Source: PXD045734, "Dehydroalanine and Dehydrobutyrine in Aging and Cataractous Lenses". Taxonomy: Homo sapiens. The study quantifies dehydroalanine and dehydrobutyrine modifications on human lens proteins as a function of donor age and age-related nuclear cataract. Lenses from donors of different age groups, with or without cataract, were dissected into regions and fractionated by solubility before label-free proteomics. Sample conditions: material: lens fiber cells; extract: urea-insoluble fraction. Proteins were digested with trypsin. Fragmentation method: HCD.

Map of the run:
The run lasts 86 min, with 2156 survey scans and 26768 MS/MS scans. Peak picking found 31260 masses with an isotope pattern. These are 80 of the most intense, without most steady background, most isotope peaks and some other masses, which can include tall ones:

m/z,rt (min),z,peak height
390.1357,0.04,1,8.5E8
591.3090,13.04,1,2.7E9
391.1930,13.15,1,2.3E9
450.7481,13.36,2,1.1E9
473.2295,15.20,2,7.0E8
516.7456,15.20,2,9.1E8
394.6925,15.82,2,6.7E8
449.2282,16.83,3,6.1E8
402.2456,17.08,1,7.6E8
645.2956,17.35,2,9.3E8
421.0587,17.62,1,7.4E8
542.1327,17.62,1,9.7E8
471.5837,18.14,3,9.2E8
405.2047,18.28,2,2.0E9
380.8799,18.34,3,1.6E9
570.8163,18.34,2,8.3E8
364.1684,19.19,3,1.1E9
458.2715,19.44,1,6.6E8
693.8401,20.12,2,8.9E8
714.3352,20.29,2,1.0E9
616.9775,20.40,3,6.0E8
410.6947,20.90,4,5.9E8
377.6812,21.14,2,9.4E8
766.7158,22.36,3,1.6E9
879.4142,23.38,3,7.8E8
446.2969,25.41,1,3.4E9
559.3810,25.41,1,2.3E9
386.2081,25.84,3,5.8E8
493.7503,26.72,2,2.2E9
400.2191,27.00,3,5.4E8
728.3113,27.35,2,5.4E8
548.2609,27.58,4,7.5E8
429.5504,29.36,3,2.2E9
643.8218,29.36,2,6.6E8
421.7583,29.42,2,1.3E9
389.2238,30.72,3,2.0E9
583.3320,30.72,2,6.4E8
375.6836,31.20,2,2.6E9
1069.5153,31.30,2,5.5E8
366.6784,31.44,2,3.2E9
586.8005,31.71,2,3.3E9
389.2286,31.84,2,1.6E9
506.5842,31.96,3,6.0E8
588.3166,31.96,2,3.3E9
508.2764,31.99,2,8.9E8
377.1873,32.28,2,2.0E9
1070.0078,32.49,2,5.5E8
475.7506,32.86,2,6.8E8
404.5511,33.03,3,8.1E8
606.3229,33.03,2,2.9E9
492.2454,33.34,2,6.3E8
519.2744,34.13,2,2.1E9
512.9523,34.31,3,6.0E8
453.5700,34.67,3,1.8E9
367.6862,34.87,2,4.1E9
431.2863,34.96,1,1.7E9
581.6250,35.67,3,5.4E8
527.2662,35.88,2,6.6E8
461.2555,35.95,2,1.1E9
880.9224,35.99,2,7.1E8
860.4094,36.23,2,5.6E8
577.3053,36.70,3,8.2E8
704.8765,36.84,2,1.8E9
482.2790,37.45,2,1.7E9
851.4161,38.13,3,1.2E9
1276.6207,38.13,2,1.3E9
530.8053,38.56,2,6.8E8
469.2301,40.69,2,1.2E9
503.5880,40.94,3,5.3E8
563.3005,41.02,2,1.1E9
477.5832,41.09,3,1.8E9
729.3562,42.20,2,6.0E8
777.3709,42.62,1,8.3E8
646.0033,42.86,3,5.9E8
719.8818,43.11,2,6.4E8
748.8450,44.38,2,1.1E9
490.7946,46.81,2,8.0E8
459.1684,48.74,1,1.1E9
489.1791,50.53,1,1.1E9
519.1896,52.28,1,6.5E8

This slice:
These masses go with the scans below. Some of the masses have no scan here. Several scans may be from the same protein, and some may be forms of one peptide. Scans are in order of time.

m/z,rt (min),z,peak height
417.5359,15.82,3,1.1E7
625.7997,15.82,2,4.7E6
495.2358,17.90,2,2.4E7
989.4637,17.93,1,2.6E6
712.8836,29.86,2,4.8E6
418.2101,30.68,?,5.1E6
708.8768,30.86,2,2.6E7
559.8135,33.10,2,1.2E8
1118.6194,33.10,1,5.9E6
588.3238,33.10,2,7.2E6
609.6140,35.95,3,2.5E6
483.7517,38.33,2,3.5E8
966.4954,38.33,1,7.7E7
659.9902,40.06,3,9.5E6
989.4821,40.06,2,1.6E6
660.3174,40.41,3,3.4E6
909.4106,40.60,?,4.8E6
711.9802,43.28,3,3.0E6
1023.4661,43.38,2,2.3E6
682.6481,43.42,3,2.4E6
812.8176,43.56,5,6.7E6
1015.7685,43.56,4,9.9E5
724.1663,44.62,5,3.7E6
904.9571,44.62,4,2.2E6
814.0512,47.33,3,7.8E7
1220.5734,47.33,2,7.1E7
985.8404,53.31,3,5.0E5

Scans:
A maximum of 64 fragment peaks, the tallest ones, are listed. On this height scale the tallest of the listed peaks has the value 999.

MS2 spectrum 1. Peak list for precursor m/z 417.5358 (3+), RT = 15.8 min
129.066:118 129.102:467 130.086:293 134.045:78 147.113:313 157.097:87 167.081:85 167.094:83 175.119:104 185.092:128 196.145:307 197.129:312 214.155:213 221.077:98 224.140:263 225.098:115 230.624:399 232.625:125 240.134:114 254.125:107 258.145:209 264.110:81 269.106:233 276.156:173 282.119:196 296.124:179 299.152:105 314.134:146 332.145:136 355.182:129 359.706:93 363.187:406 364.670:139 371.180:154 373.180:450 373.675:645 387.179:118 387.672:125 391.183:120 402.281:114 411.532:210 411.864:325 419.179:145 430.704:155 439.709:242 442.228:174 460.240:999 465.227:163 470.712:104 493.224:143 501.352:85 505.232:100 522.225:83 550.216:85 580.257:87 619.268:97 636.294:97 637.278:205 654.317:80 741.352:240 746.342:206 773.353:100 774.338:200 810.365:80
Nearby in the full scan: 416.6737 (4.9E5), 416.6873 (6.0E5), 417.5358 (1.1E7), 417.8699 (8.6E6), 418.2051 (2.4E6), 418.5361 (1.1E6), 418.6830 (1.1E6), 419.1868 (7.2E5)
Interpretation: QLMHSGHPSEK, 0.99
From: Spectrin beta chain, non-erythrocytic 1 (SPTBN1, Q01082)
Assigned peaks: 147.113 [y1], 276.156 [y2], 363.187 [y3], 460.240 [y4], 230.624 [y4²⁺], 299.152 [y5²⁺], 654.317 [y6], 741.352 [y7], 371.180 [y7²⁺], 439.709 [y8²⁺], 505.232 [y9²⁺], 129.102 [y1-H2O], 130.086 [y1-NH3], 258.145 [y2-H2O], 442.228 [y4-H2O], 430.704 [y8-H2O²⁺], 224.140 [b2-H2O], 355.182 [b3-H2O], 493.224 [b4-NH3], 580.257 [b5-NH3], 636.294 [b6-H2O], 637.278 [b6-NH3], 773.353 [b7-H2O], 774.338 [b7-NH3], 387.179 [b7-H2O²⁺], 387.672 [b7-NH3²⁺], 214.155 [a2], 411.532 [prec-H2O³⁺], 411.864 [prec-NH3³⁺], 157.097 [internal PS-CO], 167.081 [internal PS-H2O], 185.092 [internal PS], 225.098 [internal HS], 264.110 [internal HSG-H2O], 269.106 [internal MH], 282.119 [internal HSG], 296.124 [internal PSE-H2O], 314.134 [internal PSE], 419.179 [internal HSGH]

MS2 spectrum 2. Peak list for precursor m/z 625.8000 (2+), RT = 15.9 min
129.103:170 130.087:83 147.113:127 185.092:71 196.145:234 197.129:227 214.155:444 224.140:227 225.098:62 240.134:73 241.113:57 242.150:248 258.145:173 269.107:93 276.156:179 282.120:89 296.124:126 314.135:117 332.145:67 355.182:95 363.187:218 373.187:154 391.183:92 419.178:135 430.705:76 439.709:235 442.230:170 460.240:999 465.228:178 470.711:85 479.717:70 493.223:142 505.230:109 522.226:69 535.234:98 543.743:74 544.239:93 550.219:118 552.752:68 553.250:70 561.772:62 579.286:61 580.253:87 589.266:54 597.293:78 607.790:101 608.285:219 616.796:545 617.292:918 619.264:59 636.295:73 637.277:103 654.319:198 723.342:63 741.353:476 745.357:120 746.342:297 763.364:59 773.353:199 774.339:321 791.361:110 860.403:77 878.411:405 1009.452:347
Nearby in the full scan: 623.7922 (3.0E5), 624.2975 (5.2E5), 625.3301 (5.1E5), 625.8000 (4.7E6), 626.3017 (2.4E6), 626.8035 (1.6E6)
Same neutral mass as scan 1, in a different charge state and at about the same time. Recurring here: scan 1's y1, y2, y3, y4, y6, y7, y8²⁺ and y9²⁺.
Interpretation: QLMHSGHPSEK, 0.99
From: Spectrin beta chain, non-erythrocytic 1 (SPTBN1, Q01082)
Assigned peaks: 147.113 [y1], 276.156 [y2], 363.187 [y3], 460.240 [y4], 597.293 [y5], 654.319 [y6], 741.353 [y7], 878.411 [y8], 439.709 [y8²⁺], 1009.452 [y9], 505.230 [y9²⁺], 561.772 [y10²⁺], 242.150 [b2], 373.187 [b3], 791.361 [b7], 552.752 [b10²⁺], 129.103 [y1-H2O], 130.087 [y1-NH3], 258.145 [y2-H2O], 442.230 [y4-H2O], 579.286 [y5-H2O], 723.342 [y7-H2O], 860.403 [y8-H2O], 430.705 [y8-H2O²⁺], 224.140 [b2-H2O], 355.182 [b3-H2O], 493.223 [b4-NH3], 580.253 [b5-NH3], 636.295 [b6-H2O], 637.277 [b6-NH3], 773.353 [b7-H2O], 774.339 [b7-NH3], 479.717 [b9-NH3²⁺], 543.743 [b10-H2O²⁺], 544.239 [b10-NH3²⁺], 214.155 [a2], 763.364 [a7], 616.796 [prec-H2O²⁺], 617.292 [prec-NH3²⁺], 185.092 [internal PS], 225.098 [internal HS], 241.113 [internal MH-CO], 269.107 [internal MH], 282.120 [internal HSG], 296.124 [internal PSE-H2O], 314.135 [internal PSE], 419.178 [internal HSGH], 553.250 [b10²⁺+i]

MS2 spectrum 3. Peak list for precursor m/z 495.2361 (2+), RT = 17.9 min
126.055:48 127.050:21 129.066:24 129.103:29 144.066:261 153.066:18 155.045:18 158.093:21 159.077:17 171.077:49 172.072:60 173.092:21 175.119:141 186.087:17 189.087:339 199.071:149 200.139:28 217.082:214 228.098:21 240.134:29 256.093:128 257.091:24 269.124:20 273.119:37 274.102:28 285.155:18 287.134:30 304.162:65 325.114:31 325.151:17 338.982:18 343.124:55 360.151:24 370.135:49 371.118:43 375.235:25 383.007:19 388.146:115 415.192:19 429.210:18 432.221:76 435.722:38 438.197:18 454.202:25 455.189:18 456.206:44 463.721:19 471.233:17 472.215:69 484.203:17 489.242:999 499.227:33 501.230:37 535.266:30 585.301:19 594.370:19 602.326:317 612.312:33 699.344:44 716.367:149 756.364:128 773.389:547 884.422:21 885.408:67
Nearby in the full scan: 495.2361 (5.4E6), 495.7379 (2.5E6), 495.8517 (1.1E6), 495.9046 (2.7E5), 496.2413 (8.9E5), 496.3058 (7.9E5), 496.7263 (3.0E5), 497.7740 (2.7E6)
Interpretation: DTGNIGQER, 0.99
From: Spectrin beta chain, non-erythrocytic 1 (SPTBN1, Q01082)
Assigned peaks: 175.119 [y1], 304.162 [y2], 432.221 [y3], 489.242 [y4], 602.326 [y5], 716.367 [y6], 773.389 [y7], 217.082 [b2], 274.102 [b3], 388.146 [b4], 501.230 [b5], 158.093 [y1-NH3], 287.134 [y2-NH3], 415.192 [y3-NH3], 471.233 [y4-H2O], 472.215 [y4-NH3], 585.301 [y5-NH3], 699.344 [y6-NH3], 756.364 [y7-NH3], 429.210 [y8-NH3²⁺], 199.071 [b2-H2O], 256.093 [b3-H2O], 370.135 [b4-H2O], 371.118 [b4-NH3], 484.203 [b5-NH3], 189.087 [a2], 360.151 [a4], 159.077 [internal TG], 172.072 [internal GN], 186.087 [internal GQ], 273.119 [internal TGN], 285.155 [internal GNI]

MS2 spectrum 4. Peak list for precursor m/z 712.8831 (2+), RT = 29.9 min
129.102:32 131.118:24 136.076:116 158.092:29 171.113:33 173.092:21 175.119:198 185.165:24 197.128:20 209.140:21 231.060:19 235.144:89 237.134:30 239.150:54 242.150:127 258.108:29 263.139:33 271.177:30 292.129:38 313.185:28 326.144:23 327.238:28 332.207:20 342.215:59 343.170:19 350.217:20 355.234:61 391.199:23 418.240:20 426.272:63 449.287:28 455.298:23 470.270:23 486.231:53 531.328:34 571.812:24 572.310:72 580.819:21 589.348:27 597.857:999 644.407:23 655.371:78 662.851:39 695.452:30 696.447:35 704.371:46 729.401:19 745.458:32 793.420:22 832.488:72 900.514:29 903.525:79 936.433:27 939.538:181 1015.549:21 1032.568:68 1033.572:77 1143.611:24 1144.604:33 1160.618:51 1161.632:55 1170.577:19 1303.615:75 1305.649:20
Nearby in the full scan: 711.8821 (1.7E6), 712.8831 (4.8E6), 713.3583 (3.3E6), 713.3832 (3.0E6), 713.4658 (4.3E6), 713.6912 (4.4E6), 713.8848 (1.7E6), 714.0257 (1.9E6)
Interpretation: DN[Deamidated]VRPLQQLGQR, 0.70
From: Carbonic anhydrase 4 (CA4, P22748), if the peptide is right
Assigned peaks: 175.119 [y1], 729.401 [y6], 939.538 [y8], 470.270 [y8²⁺], 597.857 [y10²⁺], 655.371 [y11²⁺], 231.060 [b2], 486.231 [b4], 158.092 [y1-NH3], 343.170 [y3-NH3], 589.348 [y10-NH3²⁺], 704.371 [prec-NH3²⁺], 171.113 [internal LG], 242.150 [internal LQ]

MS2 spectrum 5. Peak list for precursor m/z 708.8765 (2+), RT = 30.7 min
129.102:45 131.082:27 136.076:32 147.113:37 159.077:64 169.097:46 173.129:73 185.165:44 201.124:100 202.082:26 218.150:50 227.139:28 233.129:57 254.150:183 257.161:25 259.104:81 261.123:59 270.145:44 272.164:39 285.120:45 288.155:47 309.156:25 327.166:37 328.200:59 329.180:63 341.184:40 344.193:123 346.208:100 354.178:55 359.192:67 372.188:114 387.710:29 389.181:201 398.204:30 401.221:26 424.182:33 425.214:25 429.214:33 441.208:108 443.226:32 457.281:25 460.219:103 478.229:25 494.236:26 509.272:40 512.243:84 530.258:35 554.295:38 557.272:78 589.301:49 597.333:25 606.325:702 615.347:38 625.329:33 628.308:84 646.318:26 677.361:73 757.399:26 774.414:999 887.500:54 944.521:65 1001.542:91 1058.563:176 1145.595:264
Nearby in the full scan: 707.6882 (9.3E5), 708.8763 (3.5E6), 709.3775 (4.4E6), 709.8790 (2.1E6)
Interpretation: ASISGGGLPAPYQAK, 0.99
From: Carbonic anhydrase 4 (CA4, P22748)
Assigned peaks: 147.113 [y1], 218.150 [y2], 346.208 [y3], 509.272 [y4], 606.325 [y5], 677.361 [y6], 774.414 [y7], 387.710 [y7²⁺], 887.500 [y8], 944.521 [y9], 1001.542 [y10], 1058.563 [y11], 1145.595 [y12], 159.077 [b2], 272.164 [b3], 359.192 [b4], 530.258 [b7], 129.102 [y1-H2O], 201.124 [y2-NH3], 328.200 [y3-H2O], 329.180 [y3-NH3], 589.301 [y5-NH3], 254.150 [b3-H2O], 341.184 [b4-H2O], 398.204 [b5-H2O], 512.243 [b7-H2O], 625.329 [b8-H2O], 131.082 [a2], 169.097 [internal PA], 202.082 [internal SGG], 233.129 [internal PY-CO], 259.104 [internal SGGG], 261.123 [internal PY], 270.145 [internal SIS-H2O], 288.155 [internal SIS], 389.181 [internal PYQ], 429.214 [internal PAPY], 460.219 [internal APYQ], 557.272 [internal PAPYQ], 628.308 [internal PAPYQA], 136.076 [imm Y]

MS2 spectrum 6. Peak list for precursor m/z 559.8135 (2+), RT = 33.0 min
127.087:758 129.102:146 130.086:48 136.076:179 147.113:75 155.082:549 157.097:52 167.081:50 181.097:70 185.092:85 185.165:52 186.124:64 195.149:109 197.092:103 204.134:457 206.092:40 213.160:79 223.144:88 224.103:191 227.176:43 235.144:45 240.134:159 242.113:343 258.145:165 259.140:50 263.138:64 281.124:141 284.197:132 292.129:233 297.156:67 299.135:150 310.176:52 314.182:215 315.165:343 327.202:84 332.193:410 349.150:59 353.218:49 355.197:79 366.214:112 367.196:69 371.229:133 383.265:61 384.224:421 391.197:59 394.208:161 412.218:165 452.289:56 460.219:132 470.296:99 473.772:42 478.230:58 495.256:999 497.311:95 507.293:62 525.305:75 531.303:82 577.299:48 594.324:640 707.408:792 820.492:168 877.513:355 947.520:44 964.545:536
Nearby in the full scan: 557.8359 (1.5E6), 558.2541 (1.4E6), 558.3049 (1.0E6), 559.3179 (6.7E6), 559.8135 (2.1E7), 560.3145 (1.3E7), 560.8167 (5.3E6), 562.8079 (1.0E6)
Interpretation: GPSGLLVYQGK, 0.99
From: NADH-cytochrome b5 reductase 3 (CYB5R3, P00387)
Assigned peaks: 147.113 [y1], 204.134 [y2], 332.193 [y3], 495.256 [y4], 594.324 [y5], 707.408 [y6], 820.492 [y7], 877.513 [y8], 964.545 [y9], 531.303 [y10²⁺], 155.082 [b2], 242.113 [b3], 299.135 [b4], 412.218 [b5], 525.305 [b6], 129.102 [y1-H2O], 130.086 [y1-NH3], 186.124 [y2-H2O], 314.182 [y3-H2O], 315.165 [y3-NH3], 478.230 [y4-NH3], 577.299 [y5-NH3], 947.520 [y9-NH3], 473.772 [y9-H2O²⁺], 224.103 [b3-H2O], 281.124 [b4-H2O], 394.208 [b5-H2O], 507.293 [b6-H2O], 127.087 [a2], 384.224 [a5], 497.311 [a6], 157.097 [internal PS-CO], 167.081 [internal PS-H2O], 185.092 [internal PS], 185.165 [internal LV-CO], 213.160 [internal LV], 227.176 [internal LL], 235.144 [internal VY-CO], 240.134 [internal SGL-H2O], 258.145 [internal SGL], 263.138 [internal VY], 284.197 [internal GLL], 292.129 [internal YQ], 349.150 [internal YQG], 355.197 [internal PSGL], 371.229 [internal SGLL], 383.265 [internal GLLV], 391.197 [internal VYQ], 136.076 [imm Y]

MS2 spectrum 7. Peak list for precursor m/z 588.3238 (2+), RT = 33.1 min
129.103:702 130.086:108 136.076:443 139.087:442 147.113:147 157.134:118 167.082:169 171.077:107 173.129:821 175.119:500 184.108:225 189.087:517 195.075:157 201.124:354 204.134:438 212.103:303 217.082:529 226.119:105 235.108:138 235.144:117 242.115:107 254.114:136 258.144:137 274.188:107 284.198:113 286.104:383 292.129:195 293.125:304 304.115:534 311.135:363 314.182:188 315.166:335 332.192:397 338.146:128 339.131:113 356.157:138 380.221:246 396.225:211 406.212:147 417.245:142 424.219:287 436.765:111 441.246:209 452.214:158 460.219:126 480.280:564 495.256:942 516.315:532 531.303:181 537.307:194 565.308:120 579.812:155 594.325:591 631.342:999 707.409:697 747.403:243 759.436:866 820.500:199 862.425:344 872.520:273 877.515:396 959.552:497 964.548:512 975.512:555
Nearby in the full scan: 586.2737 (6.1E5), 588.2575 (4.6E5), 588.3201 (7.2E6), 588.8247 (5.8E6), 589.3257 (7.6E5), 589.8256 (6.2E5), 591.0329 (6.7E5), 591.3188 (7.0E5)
Relative to scan 6, the neutral mass is about 57.02 Da heavier. Recurring here: that scan's y3, y4, y5, y6, y7, y8, y9 and y10²⁺. Shifted by that mass: that scan's b2 to 212.103, b4 to 356.157.
Interpretation: [Carbamidomethyl]-GPSGLLVYQGK, 0.80
From: NADH-cytochrome b5 reductase 3 (CYB5R3, P00387), if the peptide is right
Assigned peaks: 147.113 [y1], 204.134 [y2], 332.192 [y3], 495.256 [y4], 594.325 [y5], 707.409 [y6], 820.500 [y7], 877.515 [y8], 964.548 [y9], 531.303 [y10²⁺], 212.103 [b2], 356.157 [b4], 129.103 [y1-H2O], 130.086 [y1-NH3], 314.182 [y3-H2O], 315.166 [y3-NH3], 338.146 [b4-H2O], 184.108 [a2], 579.812 [prec-NH3²⁺], 242.115 [internal PSG], 258.144 [internal SGL], 284.198 [internal GLL], 136.076 [imm Y]

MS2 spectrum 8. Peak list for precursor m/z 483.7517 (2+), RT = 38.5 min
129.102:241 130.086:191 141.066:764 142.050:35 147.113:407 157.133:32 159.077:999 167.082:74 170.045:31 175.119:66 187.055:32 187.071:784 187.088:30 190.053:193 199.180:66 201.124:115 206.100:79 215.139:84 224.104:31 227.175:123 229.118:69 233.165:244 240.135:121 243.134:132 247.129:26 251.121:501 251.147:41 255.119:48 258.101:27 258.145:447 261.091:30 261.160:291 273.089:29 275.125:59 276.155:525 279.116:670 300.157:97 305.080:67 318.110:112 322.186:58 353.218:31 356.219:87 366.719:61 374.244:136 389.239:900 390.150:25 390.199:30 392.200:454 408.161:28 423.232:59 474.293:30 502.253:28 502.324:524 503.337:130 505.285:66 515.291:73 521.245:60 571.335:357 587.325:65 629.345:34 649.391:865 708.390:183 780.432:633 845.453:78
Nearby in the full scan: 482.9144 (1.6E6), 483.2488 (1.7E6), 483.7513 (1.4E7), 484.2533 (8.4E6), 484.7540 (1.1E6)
Interpretation: GEMFILEK, 0.99
From: Beta-crystallin B1 (CRYBB1, P53674)
Assigned peaks: 147.113 [y1], 276.155 [y2], 389.239 [y3], 502.324 [y4], 649.391 [y5], 780.432 [y6], 187.071 [b2], 318.110 [b3], 129.102 [y1-H2O], 130.086 [y1-NH3], 258.145 [y2-H2O], 159.077 [a2], 199.180 [internal IL-CO], 215.139 [internal LE-CO], 227.175 [internal IL], 233.165 [internal FI-CO], 243.134 [internal LE], 251.121 [internal MF-CO], 261.091 [internal EM], 261.160 [internal FI], 279.116 [internal MF], 356.219 [internal ILE], 374.244 [internal FIL], 390.150 [internal EMF-H2O], 392.200 [internal MFI], 408.161 [internal EMF], 505.285 [internal MFIL], 521.245 [internal EMFI]

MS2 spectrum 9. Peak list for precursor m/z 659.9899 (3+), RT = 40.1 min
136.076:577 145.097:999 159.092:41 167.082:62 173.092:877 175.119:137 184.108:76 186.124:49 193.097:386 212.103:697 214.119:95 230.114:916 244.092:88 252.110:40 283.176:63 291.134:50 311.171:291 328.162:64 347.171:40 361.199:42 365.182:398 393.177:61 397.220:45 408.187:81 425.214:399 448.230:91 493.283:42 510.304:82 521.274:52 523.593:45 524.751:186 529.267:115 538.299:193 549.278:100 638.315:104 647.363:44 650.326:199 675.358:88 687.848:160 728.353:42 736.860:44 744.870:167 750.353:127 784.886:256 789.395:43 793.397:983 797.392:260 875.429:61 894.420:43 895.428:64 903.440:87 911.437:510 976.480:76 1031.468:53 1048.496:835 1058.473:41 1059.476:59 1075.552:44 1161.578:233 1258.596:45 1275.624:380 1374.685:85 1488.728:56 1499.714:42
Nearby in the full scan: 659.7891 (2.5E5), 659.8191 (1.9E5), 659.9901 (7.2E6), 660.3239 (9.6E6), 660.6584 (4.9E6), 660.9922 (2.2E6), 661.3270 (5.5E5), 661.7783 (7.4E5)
Interpretation: TAGYPNVNIHNFTTSWR, 0.99
From: Spectrin beta chain, non-erythrocytic 1 (SPTBN1, Q01082)
Assigned peaks: 175.119 [y1], 361.199 [y2], 448.230 [y3], 549.278 [y4], 650.326 [y5], 797.392 [y6], 911.437 [y7], 1048.496 [y8], 524.751 [y8²⁺], 1161.578 [y9], 1275.624 [y10], 638.315 [y10²⁺], 1374.685 [y11], 687.848 [y11²⁺], 1488.728 [y12], 744.870 [y12²⁺], 793.397 [y13²⁺], 903.440 [y15²⁺], 173.092 [b2], 230.114 [b3], 393.177 [b4], 1031.468 [y8-NH3], 1258.596 [y10-NH3], 784.886 [y13-NH3²⁺], 212.103 [b3-H2O], 145.097 [a2], 365.182 [a4], 186.124 [internal NV-CO], 214.119 [internal NV], 252.110 [internal HN], 311.171 [internal PNV], 328.162 [internal NVN], 425.214 [internal PNVN], 538.299 [internal PNVNI], 675.358 [internal PNVNIH], 136.076 [imm Y], 159.092 [imm W]

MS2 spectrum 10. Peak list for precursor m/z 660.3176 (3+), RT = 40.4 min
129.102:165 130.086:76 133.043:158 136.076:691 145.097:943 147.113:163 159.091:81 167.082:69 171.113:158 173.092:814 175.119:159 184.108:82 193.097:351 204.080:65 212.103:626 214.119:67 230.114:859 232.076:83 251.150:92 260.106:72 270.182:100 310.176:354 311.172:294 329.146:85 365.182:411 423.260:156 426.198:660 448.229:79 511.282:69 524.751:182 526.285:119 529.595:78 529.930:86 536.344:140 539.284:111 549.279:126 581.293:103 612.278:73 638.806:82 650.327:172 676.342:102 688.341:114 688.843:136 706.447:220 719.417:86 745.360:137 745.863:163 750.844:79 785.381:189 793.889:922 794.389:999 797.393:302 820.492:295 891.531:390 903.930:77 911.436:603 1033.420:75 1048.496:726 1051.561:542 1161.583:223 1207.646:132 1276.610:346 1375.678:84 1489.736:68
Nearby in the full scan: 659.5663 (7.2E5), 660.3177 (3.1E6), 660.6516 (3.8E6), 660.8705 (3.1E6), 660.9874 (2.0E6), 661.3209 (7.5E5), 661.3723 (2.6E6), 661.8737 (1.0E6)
Compared with scan 9, the neutral mass is about 0.98 Da heavier. Recurring here: scan 9's y3, y4, y5, y6, y7, y8, y8²⁺ and y9. Shifted by that mass, divided by the ion's charge: that scan's y10 to 1276.610, y10²⁺ to 638.806, y11 to 1375.678, y11²⁺ to 688.341, y12²⁺ to 745.360.
Interpretation: TAGYPNVN[Deamidated]IHNFTTSWR, 0.99
From: Spectrin beta chain, non-erythrocytic 1 (SPTBN1, Q01082)
Assigned peaks: 175.119 [y1], 448.229 [y3], 549.279 [y4], 650.327 [y5], 797.393 [y6], 911.436 [y7], 1048.496 [y8], 524.751 [y8²⁺], 1161.583 [y9], 581.293 [y9²⁺], 1276.610 [y10], 638.806 [y10²⁺], 1375.678 [y11], 688.341 [y11²⁺], 745.360 [y12²⁺], 793.889 [y13²⁺], 903.930 [y15²⁺], 173.092 [b2], 230.114 [b3], 785.381 [y13-NH3²⁺], 212.103 [b3-H2O], 145.097 [a2], 214.119 [internal NV], 251.150 [internal IH], 311.172 [internal PNV], 329.146 [internal NVN[Deamidated]], 426.198 [internal PNVN[Deamidated]], 539.284 [internal PNVN[Deamidated]I], 676.342 [internal PNVN[Deamidated]IH], 136.076 [imm Y], 159.091 [imm W], 688.843 [y11²⁺+i], 745.863 [y12²⁺+i], 794.389 [y13²⁺+i]

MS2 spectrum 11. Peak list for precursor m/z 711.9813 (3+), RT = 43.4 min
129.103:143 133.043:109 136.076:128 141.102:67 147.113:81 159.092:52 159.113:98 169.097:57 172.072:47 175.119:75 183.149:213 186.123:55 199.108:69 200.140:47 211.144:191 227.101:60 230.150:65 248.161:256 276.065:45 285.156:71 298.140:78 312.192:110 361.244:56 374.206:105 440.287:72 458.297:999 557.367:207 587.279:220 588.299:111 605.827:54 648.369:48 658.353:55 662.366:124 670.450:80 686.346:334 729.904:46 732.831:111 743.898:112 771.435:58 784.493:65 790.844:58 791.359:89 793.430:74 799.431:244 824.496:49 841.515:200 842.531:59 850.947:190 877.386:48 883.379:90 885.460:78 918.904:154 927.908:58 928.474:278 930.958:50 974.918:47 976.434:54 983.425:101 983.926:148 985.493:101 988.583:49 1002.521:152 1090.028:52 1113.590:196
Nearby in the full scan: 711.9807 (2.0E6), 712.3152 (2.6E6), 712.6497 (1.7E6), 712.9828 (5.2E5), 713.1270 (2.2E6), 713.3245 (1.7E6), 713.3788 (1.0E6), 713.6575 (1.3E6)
Interpretation: APEAWDYGQGFVNEEMIR + a sodium ion in place of a proton (+21.982 Da) (site open), 0.35
From: NADH-cytochrome b5 reductase 3 (CYB5R3, P00387), if the peptide is right
Assigned peaks: 175.119 [y1], 732.831 [y12²⁺], 883.379 [y14²⁺], 918.904 [y15²⁺], 983.425 [y16²⁺], 169.097 [b2], 298.140 [b3], 974.918 [y16-NH3²⁺], 141.102 [a2], 136.076 [imm Y], 159.092 [imm W], 983.926 [y16²⁺+i]

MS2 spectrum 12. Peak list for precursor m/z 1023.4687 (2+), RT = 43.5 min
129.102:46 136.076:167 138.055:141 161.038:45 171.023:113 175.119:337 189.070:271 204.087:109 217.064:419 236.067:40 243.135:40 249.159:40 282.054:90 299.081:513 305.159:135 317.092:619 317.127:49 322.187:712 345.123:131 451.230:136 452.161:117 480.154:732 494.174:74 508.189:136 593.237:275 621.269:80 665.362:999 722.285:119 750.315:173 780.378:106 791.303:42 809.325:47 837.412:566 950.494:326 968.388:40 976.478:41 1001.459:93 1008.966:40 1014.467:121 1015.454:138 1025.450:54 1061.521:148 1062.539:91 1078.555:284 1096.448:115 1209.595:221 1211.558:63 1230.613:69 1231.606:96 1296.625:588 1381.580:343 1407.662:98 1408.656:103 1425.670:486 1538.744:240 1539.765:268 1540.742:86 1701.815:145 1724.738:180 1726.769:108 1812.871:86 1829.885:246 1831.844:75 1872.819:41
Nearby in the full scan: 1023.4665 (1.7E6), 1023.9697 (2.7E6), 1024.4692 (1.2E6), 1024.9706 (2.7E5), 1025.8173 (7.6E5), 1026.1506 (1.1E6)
Interpretation: M[Oxidation]S[Dehydrated]QYLESMQIGDTIEFR, 0.90
From: NADH-cytochrome b5 reductase 3 (CYB5R3, P00387)
Assigned peaks: 175.119 [y1], 322.187 [y2], 451.230 [y3], 665.362 [y5], 837.412 [y7], 950.494 [y8], 1078.555 [y9], 1209.595 [y10], 1296.625 [y11], 1425.670 [y12], 1538.744 [y13], 1701.815 [y14], 1829.885 [y15], 217.064 [b2], 345.123 [b3], 508.189 [b4], 621.269 [b5], 750.315 [b6], 968.388 [b8], 1096.448 [b9], 1381.580 [b12], 1724.738 [b15], 305.159 [y2-NH3], 1061.521 [y9-NH3], 1407.662 [y12-H2O], 189.070 [a2], 317.127 [a3], 1014.467 [prec-H2O²⁺], 243.135 [internal LE], 136.076 [imm Y], 1408.656 [y12-H2O+i]

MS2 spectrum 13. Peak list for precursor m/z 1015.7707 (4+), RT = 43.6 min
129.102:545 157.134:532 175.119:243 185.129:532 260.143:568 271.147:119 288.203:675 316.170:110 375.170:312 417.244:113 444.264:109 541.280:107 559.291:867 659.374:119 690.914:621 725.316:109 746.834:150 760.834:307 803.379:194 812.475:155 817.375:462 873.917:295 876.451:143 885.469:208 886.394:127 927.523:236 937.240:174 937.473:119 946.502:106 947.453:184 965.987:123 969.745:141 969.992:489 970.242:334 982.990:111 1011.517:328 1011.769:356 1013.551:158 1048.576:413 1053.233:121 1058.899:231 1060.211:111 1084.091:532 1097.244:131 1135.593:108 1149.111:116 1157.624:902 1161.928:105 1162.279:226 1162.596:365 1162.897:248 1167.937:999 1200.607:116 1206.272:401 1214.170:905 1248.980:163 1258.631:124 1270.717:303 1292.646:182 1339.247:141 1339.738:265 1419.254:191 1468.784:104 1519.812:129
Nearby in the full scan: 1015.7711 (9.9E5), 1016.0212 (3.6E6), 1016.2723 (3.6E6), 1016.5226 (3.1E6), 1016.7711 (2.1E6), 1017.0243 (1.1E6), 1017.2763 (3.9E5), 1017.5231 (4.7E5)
Interpretation: AIMKDPDDHTVC[Carbamidomethyl]HLLFANQTEKDILLRPELEELR, 0.99
From: NADH-cytochrome b5 reductase 3 (CYB5R3, P00387)
Assigned peaks: 175.119 [y1], 288.203 [y2], 417.244 [y3], 659.374 [y5], 885.469 [y7], 690.914 [y11²⁺], 812.475 [y13²⁺], 927.523 [y15²⁺], 1048.576 [y17²⁺], 1084.091 [y18²⁺], 1157.624 [y19²⁺], 1214.170 [y20²⁺], 1270.717 [y21²⁺], 1339.247 [y22²⁺], 1419.254 [y23²⁺], 946.502 [y23³⁺], 1468.784 [y24²⁺], 1058.899 [y26³⁺], 1097.244 [y27³⁺], 1135.593 [y28³⁺], 1167.937 [y29³⁺], 1206.272 [y30³⁺], 1248.980 [y31³⁺], 1292.646 [y32³⁺], 969.745 [y32⁴⁺], 185.129 [b2], 316.170 [b3], 444.264 [b4], 559.291 [b5], 886.394 [b8], 760.834 [b13²⁺], 817.375 [b14²⁺], 873.917 [b15²⁺], 947.453 [b16²⁺], 1149.111 [y19-NH3²⁺], 541.280 [b5-H2O], 271.147 [b5-H2O²⁺], 157.134 [a2], 1011.517 [prec-NH3⁴⁺], 260.143 [internal MK], 375.170 [internal MKD], 969.992 [y32⁴⁺+i], 970.242 [y32⁴⁺+2i], 1011.769 [prec-NH3⁴⁺+i], 1339.738 [y22²⁺+i]

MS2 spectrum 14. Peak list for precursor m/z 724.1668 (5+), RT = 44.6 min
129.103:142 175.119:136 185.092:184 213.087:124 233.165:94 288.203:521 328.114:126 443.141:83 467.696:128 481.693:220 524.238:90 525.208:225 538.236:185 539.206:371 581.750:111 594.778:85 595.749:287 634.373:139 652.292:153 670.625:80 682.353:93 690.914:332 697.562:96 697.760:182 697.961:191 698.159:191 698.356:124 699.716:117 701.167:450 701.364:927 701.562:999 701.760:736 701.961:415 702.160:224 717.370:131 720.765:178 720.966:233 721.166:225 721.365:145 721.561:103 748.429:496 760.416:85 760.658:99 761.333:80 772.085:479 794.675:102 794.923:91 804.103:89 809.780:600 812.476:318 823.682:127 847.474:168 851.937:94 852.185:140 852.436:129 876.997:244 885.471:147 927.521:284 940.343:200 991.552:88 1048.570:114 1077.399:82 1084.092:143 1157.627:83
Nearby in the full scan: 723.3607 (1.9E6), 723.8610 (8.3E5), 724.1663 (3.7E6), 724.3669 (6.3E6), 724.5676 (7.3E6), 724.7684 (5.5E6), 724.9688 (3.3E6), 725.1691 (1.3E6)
Against scan 13, this peptide measures about 443.26 Da lighter. Recurring here: scan 13's y2, y7, y11²⁺, y13²⁺, y15²⁺, y17²⁺, y18²⁺ and y19²⁺. Shifted by that mass, divided by the ion's charge: that scan's b8 to 443.141 (b4 here), b13²⁺ to 539.206 (b9²⁺ here), b14²⁺ to 595.749 (b10²⁺ here), b15²⁺ to 652.292 (b11²⁺ here).
Interpretation: DPDDHTVC[Carbamidomethyl]HLLFANQTEKDILLRPELEELR, 0.99
From: NADH-cytochrome b5 reductase 3 (CYB5R3, P00387)
Assigned peaks: 175.119 [y1], 288.203 [y2], 885.471 [y7], 634.373 [y10²⁺], 690.914 [y11²⁺], 748.429 [y12²⁺], 812.476 [y13²⁺], 876.997 [y14²⁺], 927.521 [y15²⁺], 991.552 [y16²⁺], 1048.570 [y17²⁺], 1084.092 [y18²⁺], 1157.627 [y19²⁺], 772.085 [y19³⁺], 809.780 [y20³⁺], 847.474 [y21³⁺], 701.167 [y29⁵⁺], 213.087 [b2], 328.114 [b3], 443.141 [b4], 940.343 [b8], 1077.399 [b9], 539.206 [b9²⁺], 595.749 [b10²⁺], 652.292 [b11²⁺], 185.092 [a2], 720.765 [prec-NH3⁵⁺], 701.364 [y29⁵⁺+i], 701.562 [y29⁵⁺+2i], 701.760 [y29⁵⁺+3i], 720.966 [prec-NH3⁵⁺+i], 721.166 [prec-NH3⁵⁺+2i], 721.365 [prec-NH3⁵⁺+3i]

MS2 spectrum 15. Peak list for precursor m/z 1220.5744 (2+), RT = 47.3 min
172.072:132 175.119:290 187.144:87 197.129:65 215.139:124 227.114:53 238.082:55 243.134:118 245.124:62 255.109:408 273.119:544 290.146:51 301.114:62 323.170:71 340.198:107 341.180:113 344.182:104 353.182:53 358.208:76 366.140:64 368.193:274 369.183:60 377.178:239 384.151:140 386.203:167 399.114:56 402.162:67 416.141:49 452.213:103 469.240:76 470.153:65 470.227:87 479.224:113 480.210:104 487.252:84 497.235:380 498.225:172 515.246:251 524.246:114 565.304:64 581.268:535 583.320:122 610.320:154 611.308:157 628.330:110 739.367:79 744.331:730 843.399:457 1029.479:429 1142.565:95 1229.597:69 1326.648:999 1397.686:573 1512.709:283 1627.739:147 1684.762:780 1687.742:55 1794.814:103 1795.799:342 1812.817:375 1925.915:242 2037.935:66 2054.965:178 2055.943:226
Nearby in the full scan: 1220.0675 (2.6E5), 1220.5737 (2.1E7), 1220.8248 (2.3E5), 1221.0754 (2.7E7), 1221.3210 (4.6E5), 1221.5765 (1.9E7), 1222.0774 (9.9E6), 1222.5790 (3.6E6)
Interpretation: GNTIEIQGDDAPSLWVYGFSDR, 0.99
From: Beta-crystallin B1 (CRYBB1, P53674)
Assigned peaks: 175.119 [y1], 290.146 [y2], 377.178 [y3], 524.246 [y4], 581.268 [y5], 744.331 [y6], 843.399 [y7], 1029.479 [y8], 1142.565 [y9], 1229.597 [y10], 1326.648 [y11], 1397.686 [y12], 1512.709 [y13], 1627.739 [y14], 1684.762 [y15], 1812.817 [y16], 1925.915 [y17], 172.072 [b2], 273.119 [b3], 386.203 [b4], 515.246 [b5], 628.330 [b6], 1794.814 [y16-H2O], 1795.799 [y16-NH3], 2037.935 [y18-NH3], 255.109 [b3-H2O], 368.193 [b4-H2O], 497.235 [b5-H2O], 610.320 [b6-H2O], 611.308 [b6-NH3], 739.367 [b7-NH3], 245.124 [a3], 358.208 [a4], 487.252 [a5], 187.144 [internal TI-CO], 197.129 [internal TI-H2O], 215.139 [internal TI], 243.134 [internal IE], 301.114 [internal QGD], 344.182 [internal TIE], 416.141 [internal QGDD], 583.320 [internal PSLWV]

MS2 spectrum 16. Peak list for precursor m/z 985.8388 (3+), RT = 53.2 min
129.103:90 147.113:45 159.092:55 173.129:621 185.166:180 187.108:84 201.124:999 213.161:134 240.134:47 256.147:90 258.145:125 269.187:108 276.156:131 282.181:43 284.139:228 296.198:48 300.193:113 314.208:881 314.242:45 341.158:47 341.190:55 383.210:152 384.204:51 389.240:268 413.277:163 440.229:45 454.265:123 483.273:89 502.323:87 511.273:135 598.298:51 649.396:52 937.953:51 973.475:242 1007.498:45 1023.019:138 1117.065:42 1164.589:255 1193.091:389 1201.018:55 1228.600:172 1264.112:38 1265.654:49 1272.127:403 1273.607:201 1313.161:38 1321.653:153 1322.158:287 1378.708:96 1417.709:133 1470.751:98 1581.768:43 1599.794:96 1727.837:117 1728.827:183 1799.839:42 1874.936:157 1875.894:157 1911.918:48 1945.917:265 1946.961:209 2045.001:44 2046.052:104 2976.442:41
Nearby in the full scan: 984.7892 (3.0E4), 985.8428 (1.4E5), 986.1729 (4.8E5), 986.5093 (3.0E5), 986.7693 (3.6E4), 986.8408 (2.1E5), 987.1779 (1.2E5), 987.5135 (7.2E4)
Against scan 8, the neutral mass is about 1989.01 Da heavier. The peaks in common include that scan's y1, y2, y3, y4 and y5.
Interpretation: SIIVSAGPWVAFEQSNFRGEMFILEK, 0.99
From: Beta-crystallin B1 (CRYBB1, P53674)
Assigned peaks: 147.113 [y1], 276.156 [y2], 389.240 [y3], 502.323 [y4], 649.396 [y5], 1470.751 [y12], 1727.837 [y14], 1874.936 [y15], 937.953 [y15²⁺], 1945.917 [y16], 973.475 [y16²⁺], 2045.001 [y17], 1023.019 [y17²⁺], 1164.589 [y19²⁺], 1193.091 [y20²⁺], 1228.600 [y21²⁺], 1272.127 [y22²⁺], 1321.653 [y23²⁺], 201.124 [b2], 314.208 [b3], 413.277 [b4], 129.103 [y1-H2O], 258.145 [y2-H2O], 1581.768 [y13-NH3], 1313.161 [y23-NH3²⁺], 296.198 [b3-H2O], 173.129 [a2], 185.166 [internal IV-CO], 187.108 [internal VS], 213.161 [internal IV], 256.147 [internal PW-CO], 282.181 [internal IVS-H2O], 284.139 [internal PW], 300.193 [internal IVS], 383.210 [internal PWV], 440.229 [internal GPWV], 159.092 [imm W], 1322.158 [y23²⁺+i], 1728.827 [y14+i]

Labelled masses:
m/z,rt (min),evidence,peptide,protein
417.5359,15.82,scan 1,QLMHSGHPSEK,SPTBN1
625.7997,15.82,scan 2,QLMHSGHPSEK,SPTBN1
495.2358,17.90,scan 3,DTGNIGQER,SPTBN1
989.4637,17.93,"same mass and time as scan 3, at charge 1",DTGNIGQER,SPTBN1
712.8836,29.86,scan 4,DN[Deamidated]VRPLQQLGQR (uncertain),"CA4, if the peptide is right"
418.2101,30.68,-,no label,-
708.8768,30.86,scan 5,ASISGGGLPAPYQAK,CA4
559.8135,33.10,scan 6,GPSGLLVYQGK,CYB5R3
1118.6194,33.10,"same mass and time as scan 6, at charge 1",GPSGLLVYQGK,CYB5R3
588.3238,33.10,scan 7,[Carbamidomethyl]-GPSGLLVYQGK (uncertain),"CYB5R3, if the peptide is right"
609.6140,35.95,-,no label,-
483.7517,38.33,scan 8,GEMFILEK,CRYBB1
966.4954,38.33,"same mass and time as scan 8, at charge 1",GEMFILEK,CRYBB1
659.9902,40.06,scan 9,TAGYPNVNIHNFTTSWR,SPTBN1
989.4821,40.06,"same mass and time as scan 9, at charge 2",TAGYPNVNIHNFTTSWR,SPTBN1
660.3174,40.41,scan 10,TAGYPNVN[Deamidated]IHNFTTSWR,SPTBN1
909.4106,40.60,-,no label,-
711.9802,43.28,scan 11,"APEAWDYGQGFVNEEMIR, carrying a sodium ion in place of a proton (+21.982 Da) at an undetermined site (only a guess)","CYB5R3, if the peptide is right"
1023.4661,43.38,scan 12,M[Oxidation]S[Dehydrated]QYLESMQIGDTIEFR,CYB5R3
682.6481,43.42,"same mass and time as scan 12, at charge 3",M[Oxidation]S[Dehydrated]QYLESMQIGDTIEFR,CYB5R3
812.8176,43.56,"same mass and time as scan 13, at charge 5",AIMKDPDDHTVC[Carbamidomethyl]HLLFANQTEKDILLRPELEELR,CYB5R3
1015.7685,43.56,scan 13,AIMKDPDDHTVC[Carbamidomethyl]HLLFANQTEKDILLRPELEELR,CYB5R3
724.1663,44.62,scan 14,DPDDHTVC[Carbamidomethyl]HLLFANQTEKDILLRPELEELR,CYB5R3
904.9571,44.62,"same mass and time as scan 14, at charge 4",DPDDHTVC[Carbamidomethyl]HLLFANQTEKDILLRPELEELR,CYB5R3
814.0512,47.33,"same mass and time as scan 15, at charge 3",GNTIEIQGDDAPSLWVYGFSDR,CRYBB1
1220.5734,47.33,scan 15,GNTIEIQGDDAPSLWVYGFSDR,CRYBB1
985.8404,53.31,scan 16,SIIVSAGPWVAFEQSNFRGEMFILEK,CRYBB1

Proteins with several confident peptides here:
- Scans 1, 2, 3, 9 and 10: 3 peptides of Spectrin beta chain, non-erythrocytic 1 (SPTBN1, Q01082). These scans cover residues 187-203, 914-924 and 1746-1754 of its 2364 residues.
- Scans 6, 12, 13 and 14: 4 peptides of NADH-cytochrome b5 reductase 3 (CYB5R3, P00387). These scans cover residues 127-154 and 193-226 of its 301 residues. Scans 7 and 11 may belong here too.
- Scans 8, 15 and 16: 3 peptides of Beta-crystallin B1 (CRYBB1, P53674). These scans cover residues 93-118 and 161-182 of its 252 residues.